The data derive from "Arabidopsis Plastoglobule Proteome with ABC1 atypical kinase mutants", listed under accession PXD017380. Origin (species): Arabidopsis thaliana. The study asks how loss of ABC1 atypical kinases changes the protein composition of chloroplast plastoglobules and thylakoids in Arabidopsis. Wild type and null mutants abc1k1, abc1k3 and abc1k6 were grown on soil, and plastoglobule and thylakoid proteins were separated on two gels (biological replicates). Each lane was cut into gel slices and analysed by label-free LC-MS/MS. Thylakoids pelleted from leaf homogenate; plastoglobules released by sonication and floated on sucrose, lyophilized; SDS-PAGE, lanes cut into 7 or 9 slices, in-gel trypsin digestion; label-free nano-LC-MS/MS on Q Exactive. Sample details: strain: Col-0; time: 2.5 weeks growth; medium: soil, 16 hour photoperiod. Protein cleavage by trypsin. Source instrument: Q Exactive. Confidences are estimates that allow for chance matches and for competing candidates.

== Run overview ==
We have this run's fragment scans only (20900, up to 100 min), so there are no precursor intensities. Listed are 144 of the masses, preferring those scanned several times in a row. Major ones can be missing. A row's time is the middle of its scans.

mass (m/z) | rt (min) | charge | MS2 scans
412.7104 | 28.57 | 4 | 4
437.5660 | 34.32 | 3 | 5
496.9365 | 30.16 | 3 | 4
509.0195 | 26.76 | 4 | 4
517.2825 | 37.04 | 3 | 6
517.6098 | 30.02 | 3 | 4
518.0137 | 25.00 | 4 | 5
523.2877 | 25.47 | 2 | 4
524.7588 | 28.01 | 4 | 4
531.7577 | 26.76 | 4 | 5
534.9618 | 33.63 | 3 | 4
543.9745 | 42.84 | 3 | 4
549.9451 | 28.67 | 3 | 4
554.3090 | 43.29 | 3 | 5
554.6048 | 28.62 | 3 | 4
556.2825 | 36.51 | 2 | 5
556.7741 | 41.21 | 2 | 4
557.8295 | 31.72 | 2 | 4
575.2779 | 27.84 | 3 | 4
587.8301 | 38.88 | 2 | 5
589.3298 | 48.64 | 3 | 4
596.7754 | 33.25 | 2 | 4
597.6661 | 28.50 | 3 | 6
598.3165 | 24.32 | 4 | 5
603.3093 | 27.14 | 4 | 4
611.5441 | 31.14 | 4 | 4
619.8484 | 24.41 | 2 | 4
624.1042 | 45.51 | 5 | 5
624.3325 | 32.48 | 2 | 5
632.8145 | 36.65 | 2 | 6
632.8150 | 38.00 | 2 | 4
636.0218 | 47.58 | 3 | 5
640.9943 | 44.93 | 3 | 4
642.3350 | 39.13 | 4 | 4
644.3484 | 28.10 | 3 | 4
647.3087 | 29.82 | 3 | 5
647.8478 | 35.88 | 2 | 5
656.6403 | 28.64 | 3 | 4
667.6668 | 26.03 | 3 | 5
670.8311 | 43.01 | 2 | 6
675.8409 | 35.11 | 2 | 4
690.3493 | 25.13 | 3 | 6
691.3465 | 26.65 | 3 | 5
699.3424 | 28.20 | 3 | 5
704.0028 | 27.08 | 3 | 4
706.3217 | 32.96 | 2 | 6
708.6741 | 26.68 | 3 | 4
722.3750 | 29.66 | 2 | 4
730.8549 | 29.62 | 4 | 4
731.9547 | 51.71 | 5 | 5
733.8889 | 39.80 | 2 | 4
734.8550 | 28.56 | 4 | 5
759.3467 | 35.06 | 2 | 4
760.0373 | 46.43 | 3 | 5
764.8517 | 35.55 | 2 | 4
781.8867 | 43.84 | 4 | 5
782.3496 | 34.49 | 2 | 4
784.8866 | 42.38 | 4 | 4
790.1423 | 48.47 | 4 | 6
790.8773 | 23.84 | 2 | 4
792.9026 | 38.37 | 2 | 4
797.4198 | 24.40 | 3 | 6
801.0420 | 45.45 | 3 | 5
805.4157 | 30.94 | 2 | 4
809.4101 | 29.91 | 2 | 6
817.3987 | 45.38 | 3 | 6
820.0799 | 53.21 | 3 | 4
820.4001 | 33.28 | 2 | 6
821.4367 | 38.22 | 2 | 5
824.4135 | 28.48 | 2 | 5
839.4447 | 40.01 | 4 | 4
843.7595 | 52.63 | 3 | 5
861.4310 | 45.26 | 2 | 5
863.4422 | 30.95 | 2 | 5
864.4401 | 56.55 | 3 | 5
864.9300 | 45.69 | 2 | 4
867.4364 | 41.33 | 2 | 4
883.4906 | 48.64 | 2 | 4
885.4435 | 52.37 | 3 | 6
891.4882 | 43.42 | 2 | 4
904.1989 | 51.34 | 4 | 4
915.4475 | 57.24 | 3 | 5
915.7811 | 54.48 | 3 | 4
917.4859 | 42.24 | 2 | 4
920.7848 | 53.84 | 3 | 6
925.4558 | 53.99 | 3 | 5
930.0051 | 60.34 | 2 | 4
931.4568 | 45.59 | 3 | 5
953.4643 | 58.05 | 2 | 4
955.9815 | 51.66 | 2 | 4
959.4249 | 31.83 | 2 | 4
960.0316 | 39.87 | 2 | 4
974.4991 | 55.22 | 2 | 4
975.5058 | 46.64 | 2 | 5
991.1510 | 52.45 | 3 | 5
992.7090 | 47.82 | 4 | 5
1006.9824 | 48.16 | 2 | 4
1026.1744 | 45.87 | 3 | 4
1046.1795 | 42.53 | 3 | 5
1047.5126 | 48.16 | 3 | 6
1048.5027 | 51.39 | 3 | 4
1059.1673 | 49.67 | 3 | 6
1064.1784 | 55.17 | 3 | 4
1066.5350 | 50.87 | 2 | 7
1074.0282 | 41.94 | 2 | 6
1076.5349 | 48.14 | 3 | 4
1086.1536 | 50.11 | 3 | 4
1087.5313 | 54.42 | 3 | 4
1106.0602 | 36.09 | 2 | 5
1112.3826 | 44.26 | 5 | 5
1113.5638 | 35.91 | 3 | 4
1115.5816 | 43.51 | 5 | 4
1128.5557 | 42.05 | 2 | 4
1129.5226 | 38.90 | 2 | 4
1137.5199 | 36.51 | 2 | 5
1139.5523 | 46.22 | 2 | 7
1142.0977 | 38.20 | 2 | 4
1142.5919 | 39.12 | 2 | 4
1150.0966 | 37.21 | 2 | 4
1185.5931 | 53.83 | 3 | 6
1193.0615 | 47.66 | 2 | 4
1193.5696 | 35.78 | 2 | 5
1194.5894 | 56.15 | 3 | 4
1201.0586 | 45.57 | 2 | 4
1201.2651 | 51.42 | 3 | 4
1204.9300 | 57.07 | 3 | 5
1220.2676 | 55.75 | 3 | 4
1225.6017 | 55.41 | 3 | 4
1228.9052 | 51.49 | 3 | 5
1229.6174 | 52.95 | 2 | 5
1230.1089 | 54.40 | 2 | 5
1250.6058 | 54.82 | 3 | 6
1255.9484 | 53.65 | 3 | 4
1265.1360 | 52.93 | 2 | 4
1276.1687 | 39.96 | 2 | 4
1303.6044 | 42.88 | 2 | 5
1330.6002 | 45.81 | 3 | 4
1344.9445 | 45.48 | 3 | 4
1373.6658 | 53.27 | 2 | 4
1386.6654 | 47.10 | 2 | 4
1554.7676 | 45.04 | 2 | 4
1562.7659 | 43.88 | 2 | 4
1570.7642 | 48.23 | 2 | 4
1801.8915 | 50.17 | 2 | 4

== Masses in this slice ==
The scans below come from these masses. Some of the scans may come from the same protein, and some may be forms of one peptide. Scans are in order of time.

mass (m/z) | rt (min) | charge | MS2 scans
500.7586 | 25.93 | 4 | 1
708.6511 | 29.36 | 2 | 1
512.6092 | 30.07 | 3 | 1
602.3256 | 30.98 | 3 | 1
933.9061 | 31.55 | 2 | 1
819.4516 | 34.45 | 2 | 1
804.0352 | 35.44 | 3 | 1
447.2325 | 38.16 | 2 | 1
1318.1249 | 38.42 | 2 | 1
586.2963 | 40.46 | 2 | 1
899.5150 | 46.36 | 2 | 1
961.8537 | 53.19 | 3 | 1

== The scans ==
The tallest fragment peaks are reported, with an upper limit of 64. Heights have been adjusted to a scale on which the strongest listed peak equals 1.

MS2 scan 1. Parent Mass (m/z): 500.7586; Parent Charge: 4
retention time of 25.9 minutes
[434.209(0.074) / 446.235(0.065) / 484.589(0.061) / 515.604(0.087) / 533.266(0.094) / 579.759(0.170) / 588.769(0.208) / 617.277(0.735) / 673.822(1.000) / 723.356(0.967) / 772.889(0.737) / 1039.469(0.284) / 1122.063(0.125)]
Ion assignments: 723.356 is y12²⁺; 772.889 is y13²⁺; 617.277 is y10²⁺
Top hit: EGRIVIVSSEGHRFAYR with an aluminium ion in place of three protons (+23.958 Da) (unlocalised)
Confidence: doubtful, 30%
Source protein: NAD(P)-binding Rossmann-fold superfamily protein (At4g11410, A0A654FN91), if the peptide is right

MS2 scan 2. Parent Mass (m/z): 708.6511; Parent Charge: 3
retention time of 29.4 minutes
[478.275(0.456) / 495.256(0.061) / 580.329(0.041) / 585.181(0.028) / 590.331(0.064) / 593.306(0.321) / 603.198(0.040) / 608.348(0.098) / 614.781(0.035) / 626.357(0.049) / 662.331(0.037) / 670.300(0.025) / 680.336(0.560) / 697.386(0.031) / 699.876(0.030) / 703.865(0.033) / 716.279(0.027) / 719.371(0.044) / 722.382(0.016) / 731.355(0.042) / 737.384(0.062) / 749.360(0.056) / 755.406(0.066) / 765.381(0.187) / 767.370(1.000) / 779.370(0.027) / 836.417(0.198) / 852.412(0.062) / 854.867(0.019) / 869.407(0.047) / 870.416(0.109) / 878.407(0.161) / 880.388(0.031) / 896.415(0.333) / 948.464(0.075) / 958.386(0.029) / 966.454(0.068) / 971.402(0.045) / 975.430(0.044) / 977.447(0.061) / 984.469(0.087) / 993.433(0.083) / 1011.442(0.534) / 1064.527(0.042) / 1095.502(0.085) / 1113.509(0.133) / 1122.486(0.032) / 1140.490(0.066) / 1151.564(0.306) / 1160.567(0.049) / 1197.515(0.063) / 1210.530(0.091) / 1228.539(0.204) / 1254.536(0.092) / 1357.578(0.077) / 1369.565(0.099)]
Ion assignments: 767.370 is y7; 680.336 is y6; 1011.442 is y9; 478.275 is y4; 896.415 is y8; 593.306 is y5; 1228.539 is b12; 878.407 is y8-H2O; 1113.509 is b11; 870.416 is b8; 1369.565 is y13; 608.348 is b6-H2O; 1254.536 is y12; 1210.530 is b12-H2O; 984.469 is b10; 1095.502 is b11-H2O; 993.433 is y9-H2O; 1357.578 is b13; 966.454 is b10-H2O; 1140.490 is y10; 755.406 is b7; 1197.515 is y11; 737.384 is b7-H2O; 852.412 is b8-H2O; 495.256 is b5-H2O; 749.360 is y7-H2O; 626.357 is b6; 975.430 is b19²⁺; 662.331 is y6-H2O; 614.781 is b12²⁺; 1122.486 is y10-H2O; 670.300 is b13-H2O²⁺
Top hit: EKGPTLEDGGEDESSDGFVR
Confidence: confident, 99%
Source protein: Protein FATTY ACID EXPORT 3, chloroplastic (FAX3, Q9ZVH7)

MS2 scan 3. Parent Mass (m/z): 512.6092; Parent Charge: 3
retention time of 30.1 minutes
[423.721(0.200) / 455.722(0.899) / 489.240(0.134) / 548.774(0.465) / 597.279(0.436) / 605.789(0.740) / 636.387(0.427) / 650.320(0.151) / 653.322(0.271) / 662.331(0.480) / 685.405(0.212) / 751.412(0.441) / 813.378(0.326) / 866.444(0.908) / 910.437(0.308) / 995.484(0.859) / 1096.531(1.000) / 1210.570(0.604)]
Ion assignments: 1096.531 is y9; 866.444 is y7; 995.484 is y8; 605.789 is y10²⁺; 1210.570 is y10; 662.331 is y11²⁺; 548.774 is y9²⁺; 751.412 is y6; 597.279 is y10-NH3²⁺; 636.387 is y5; 653.322 is y11-H2O²⁺; 489.240 is y8-H2O²⁺
Top hit: IVINTEDDSFVKR
Confidence: confident, 99%
Source protein: hypothetical protein (AT9943_LOCUS16720, A0A7G2F5N8)

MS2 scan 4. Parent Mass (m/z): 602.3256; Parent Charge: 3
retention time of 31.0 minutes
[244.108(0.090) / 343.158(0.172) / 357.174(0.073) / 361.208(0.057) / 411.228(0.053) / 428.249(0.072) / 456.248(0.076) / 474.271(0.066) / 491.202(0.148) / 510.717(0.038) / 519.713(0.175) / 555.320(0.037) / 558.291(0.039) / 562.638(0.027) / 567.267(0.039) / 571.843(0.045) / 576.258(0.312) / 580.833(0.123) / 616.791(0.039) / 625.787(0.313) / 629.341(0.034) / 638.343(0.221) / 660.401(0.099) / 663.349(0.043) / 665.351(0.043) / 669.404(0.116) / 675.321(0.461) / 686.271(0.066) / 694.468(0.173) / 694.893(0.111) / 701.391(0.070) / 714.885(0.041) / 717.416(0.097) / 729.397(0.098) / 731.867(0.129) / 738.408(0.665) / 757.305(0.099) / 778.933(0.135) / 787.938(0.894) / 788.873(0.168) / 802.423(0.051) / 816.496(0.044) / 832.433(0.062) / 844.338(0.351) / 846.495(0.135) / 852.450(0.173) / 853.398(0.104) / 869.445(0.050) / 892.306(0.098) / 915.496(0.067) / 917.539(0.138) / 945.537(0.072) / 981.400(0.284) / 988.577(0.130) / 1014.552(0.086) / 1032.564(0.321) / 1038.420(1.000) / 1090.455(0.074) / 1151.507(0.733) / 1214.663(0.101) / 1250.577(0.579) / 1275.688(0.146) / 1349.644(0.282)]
Ion assignments: 787.938 is y14²⁺; 738.408 is y13²⁺; 1032.564 is y9; 638.343 is y11²⁺; 852.450 is y15²⁺; 1275.688 is y11; 778.933 is y14-H2O²⁺; 580.833 is y10²⁺; 694.893 is y12²⁺; 729.397 is y13-H2O²⁺; 717.416 is y6; 1014.552 is y9-H2O; 945.537 is y8; 361.208 is y3; 816.496 is y7; 629.341 is y11-H2O²⁺
Top hit: TEVSIDKSEVDKLVDK
Confidence: confident, 99%
Source protein: Transmembrane protein, putative (DUF2358) (At1g65230, Q8L604)

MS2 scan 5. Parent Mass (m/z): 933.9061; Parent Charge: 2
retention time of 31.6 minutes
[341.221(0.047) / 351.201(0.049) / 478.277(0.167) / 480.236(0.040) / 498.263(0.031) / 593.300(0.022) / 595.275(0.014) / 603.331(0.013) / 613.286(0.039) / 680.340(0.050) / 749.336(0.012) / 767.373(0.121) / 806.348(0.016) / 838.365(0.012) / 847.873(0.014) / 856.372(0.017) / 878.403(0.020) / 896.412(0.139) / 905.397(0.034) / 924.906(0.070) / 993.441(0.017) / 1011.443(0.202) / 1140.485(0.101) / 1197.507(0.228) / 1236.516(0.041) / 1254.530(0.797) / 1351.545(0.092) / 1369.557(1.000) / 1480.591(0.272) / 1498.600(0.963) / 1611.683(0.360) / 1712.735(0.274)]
Against scan 2, this peptide measures about 257.13 Da lighter. The peaks in common include that scan's y6, y7, y8, y9, y10, y11, y12 and y13. Shifted by that mass: scan 2's b7 to 498.263 (b5 here), b8 to 613.286 (b6 here), b11 to 856.372 (b9 here).
Ion assignments: 1369.557 is y13; 1498.600 is y14; 1254.530 is y12; 1611.683 is y15; 1712.735 is y16; 1480.591 is y14-H2O; 1197.507 is y11; 1011.443 is y9; 478.277 is y4; 896.412 is y8; 767.373 is y7; 1140.485 is y10; 1351.545 is y13-H2O; 924.906 is p-H2O²⁺; 680.340 is y6; 351.201 is b4-H2O; 1236.516 is y12-H2O; 613.286 is b6; 905.397 is y17²⁺; 498.263 is b5; 878.403 is y8-H2O; 856.372 is b9; 993.441 is y9-H2O; 806.348 is y15²⁺; 847.873 is y16-H2O²⁺; 595.275 is b6-H2O; 838.365 is b9-H2O
Top hit: GPTLEDGGEDESSDGFVR
Confidence: confident, 99%
Source protein: Protein FATTY ACID EXPORT 3, chloroplastic (FAX3, Q9ZVH7)

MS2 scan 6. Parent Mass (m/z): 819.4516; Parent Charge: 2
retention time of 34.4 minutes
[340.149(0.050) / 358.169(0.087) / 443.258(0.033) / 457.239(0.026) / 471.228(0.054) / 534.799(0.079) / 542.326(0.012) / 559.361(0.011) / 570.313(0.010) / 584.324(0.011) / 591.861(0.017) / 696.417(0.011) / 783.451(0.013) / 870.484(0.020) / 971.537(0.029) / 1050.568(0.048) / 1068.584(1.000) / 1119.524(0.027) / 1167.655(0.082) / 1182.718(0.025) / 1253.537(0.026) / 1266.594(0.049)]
Ion assignments: 1068.584 is y10; 1167.655 is y11; 534.799 is y10²⁺; 340.149 is b3-H2O; 1050.568 is y10-H2O; 971.537 is y9; 870.484 is y8; 783.451 is y7; 542.326 is y5-NH3; 584.324 is y11²⁺; 696.417 is y6; 559.361 is y5; 570.313 is b5
Top hit: ELDLVPTSSHLSLAR
Confidence: confident, 99%
Source protein: Ferritin-4, chloroplastic (FER4, Q9S756)

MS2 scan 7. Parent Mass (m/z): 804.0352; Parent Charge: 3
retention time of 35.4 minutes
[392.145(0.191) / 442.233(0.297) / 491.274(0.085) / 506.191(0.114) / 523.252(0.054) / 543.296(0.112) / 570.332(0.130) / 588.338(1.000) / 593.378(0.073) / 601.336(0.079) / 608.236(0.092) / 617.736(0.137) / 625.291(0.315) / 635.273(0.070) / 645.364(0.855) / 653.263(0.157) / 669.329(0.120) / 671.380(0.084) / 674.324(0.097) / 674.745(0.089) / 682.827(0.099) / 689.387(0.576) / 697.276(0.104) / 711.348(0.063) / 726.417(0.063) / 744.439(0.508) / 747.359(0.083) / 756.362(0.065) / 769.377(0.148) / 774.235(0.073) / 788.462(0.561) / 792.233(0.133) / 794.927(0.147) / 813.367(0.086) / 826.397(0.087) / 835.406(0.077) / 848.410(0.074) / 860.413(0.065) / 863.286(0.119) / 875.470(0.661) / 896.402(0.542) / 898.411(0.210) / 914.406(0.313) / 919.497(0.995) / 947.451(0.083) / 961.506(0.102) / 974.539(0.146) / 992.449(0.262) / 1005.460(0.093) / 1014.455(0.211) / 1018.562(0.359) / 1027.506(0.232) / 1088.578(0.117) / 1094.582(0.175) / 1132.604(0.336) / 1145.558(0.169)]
Ion assignments: no ion series assigned
Top hit: not identified

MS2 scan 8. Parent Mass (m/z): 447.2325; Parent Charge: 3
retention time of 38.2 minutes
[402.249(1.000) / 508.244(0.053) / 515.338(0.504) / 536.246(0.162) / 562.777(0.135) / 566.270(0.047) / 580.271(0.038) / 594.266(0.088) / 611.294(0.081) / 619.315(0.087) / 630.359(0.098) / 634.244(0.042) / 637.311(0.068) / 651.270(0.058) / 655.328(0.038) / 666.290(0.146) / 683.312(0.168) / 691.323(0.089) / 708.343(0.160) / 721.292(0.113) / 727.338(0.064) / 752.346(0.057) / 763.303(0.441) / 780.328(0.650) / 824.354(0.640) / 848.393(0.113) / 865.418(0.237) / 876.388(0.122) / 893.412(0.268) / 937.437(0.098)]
Ion assignments: no ion series assigned
Top hit: not identified

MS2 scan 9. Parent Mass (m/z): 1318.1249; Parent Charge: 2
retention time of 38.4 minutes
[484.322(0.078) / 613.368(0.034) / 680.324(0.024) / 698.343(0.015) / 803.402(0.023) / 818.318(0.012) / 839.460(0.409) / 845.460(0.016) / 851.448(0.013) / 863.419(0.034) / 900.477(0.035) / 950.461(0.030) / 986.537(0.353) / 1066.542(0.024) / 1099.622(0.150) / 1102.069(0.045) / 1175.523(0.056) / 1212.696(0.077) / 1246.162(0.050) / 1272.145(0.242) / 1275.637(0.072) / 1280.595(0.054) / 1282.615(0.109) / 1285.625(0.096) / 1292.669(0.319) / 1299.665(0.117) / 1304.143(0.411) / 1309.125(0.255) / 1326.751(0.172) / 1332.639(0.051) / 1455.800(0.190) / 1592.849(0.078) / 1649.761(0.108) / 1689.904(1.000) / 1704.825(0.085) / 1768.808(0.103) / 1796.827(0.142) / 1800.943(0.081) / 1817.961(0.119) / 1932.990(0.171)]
Ion assignments: no ion series assigned
Top hit: unassigned

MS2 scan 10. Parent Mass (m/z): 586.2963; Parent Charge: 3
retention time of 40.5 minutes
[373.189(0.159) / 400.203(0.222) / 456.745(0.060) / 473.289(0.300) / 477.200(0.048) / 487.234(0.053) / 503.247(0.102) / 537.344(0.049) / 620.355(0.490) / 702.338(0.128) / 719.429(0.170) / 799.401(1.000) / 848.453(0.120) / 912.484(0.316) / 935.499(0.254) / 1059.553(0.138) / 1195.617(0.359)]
Ion assignments: 620.355 is y5; 1195.617 is y10; 473.289 is y4; 935.499 is y8; 719.429 is y6; 373.189 is int. PFQ; 848.453 is y7; 477.200 is int. PYSE
Top hit: STPFQPYSEVFGLQR as its M+1 isotope
Confidence: fairly confident, 85%
Source protein: Chlorophyll a-b binding protein CP29.2, chloroplastic (LHCB4.2, Q9XF88) (or a close relative)

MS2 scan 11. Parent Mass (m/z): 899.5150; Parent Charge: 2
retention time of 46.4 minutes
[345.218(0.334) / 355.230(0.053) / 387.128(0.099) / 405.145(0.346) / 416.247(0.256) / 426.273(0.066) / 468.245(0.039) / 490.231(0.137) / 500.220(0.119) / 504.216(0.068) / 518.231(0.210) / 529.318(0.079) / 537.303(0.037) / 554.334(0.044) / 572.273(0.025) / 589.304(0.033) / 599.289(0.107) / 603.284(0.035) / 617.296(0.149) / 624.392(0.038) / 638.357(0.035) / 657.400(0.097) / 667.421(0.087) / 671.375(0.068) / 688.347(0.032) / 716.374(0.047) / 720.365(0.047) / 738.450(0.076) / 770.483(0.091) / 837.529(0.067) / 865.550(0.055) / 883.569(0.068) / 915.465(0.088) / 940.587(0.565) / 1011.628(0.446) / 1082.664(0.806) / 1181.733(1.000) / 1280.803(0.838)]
Ion assignments: 1181.733 is y12; 1280.803 is y13; 1082.664 is y11; 940.587 is y9; 1011.628 is y10; 405.145 is b4; 345.218 is y3; 416.247 is y4; 518.231 is b5; 617.296 is b6; 500.220 is b5-H2O; 599.289 is b6-H2O; 657.400 is y6; 770.483 is y7; 915.465 is b10; 883.569 is y8; 426.273 is int. LQLA; 865.550 is y8-H2O; 716.374 is b7; 589.304 is a6
Top hit: SAMDIVVAAGLLQLAPTK
Confidence: confident, 99%
Source protein: Peroxisomal membrane protein 11D (PEX11D, O80845)

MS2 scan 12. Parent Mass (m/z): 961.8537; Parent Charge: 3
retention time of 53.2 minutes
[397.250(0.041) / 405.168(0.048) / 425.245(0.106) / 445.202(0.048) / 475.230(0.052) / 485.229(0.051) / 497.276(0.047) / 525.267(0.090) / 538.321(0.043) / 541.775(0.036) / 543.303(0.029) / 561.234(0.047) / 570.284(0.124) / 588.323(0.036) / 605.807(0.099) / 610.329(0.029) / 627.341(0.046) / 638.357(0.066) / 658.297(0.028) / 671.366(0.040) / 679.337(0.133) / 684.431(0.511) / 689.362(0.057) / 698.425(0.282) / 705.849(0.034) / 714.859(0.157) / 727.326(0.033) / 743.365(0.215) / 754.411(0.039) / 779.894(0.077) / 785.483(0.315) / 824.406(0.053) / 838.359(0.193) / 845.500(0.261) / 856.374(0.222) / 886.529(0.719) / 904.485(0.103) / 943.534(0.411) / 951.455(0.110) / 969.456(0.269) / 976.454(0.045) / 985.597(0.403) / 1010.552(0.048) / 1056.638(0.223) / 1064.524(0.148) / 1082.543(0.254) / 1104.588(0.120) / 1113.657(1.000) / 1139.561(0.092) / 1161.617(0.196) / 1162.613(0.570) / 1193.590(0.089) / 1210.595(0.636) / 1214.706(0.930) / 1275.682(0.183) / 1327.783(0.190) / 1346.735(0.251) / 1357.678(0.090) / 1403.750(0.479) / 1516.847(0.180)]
Ion assignments: 1113.657 is y11; 1214.706 is y12; 886.529 is y8; 1210.595 is b12; 684.431 is y6; 985.597 is y9; 785.483 is y7; 969.456 is b9; 1082.543 is b10; 1056.638 is y10; 856.374 is b8; 838.359 is b8-H2O; 1327.783 is y13; 1064.524 is b10-H2O; 951.455 is b9-H2O; 425.245 is int. PLDV; 1139.561 is b11; 1357.678 is b13; 525.267 is int. PENAL; 1193.590 is b12-NH3; 638.357 is int. PENALI; 445.202 is b4
Top hit: ELSDPENALIGAFAGALTGAVTTPLDVIK
Confidence: confident, 99%
Source protein: S-adenosylmethionine carrier 1, chloroplastic/mitochondrial (SAMC1, Q94AG6)

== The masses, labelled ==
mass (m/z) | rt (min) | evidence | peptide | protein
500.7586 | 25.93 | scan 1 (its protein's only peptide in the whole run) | EGRIVIVSSEGHRFAYR and an aluminium ion in place of three protons (+23.958 Da), position not fixed by the fragments (only a guess) | NAD(P)-binding Rossmann-fold superfamily protein (A0A654FN91), if the peptide is right (rests on one peptide)
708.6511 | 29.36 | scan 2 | EKGPTLEDGGEDESSDGFVR | FAX3
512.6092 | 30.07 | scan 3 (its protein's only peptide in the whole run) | IVINTEDDSFVKR | hypothetical protein (A0A7G2F5N8) (rests on one peptide)
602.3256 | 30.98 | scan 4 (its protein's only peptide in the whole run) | TEVSIDKSEVDKLVDK | Transmembrane protein, putative (DUF2358) (Q8L604) (rests on one peptide)
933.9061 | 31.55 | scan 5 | GPTLEDGGEDESSDGFVR | FAX3
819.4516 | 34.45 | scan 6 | ELDLVPTSSHLSLAR | FER4
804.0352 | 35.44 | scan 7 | not assigned | -
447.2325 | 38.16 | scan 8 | not assigned | -
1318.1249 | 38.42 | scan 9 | not assigned | -
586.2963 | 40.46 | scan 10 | STPFQPYSEVFGLQR as its M+1 isotope | LHCB4.2 (or a close relative)
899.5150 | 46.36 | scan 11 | SAMDIVVAAGLLQLAPTK | PEX11D
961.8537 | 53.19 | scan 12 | ELSDPENALIGAFAGALTGAVTTPLDVIK | SAMC1

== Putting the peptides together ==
- Scans 2 and 5: 2 peptides of Protein FATTY ACID EXPORT 3, chloroplastic (FAX3, Q9ZVH7). These scans cover residues 313-332 of its 335 residues.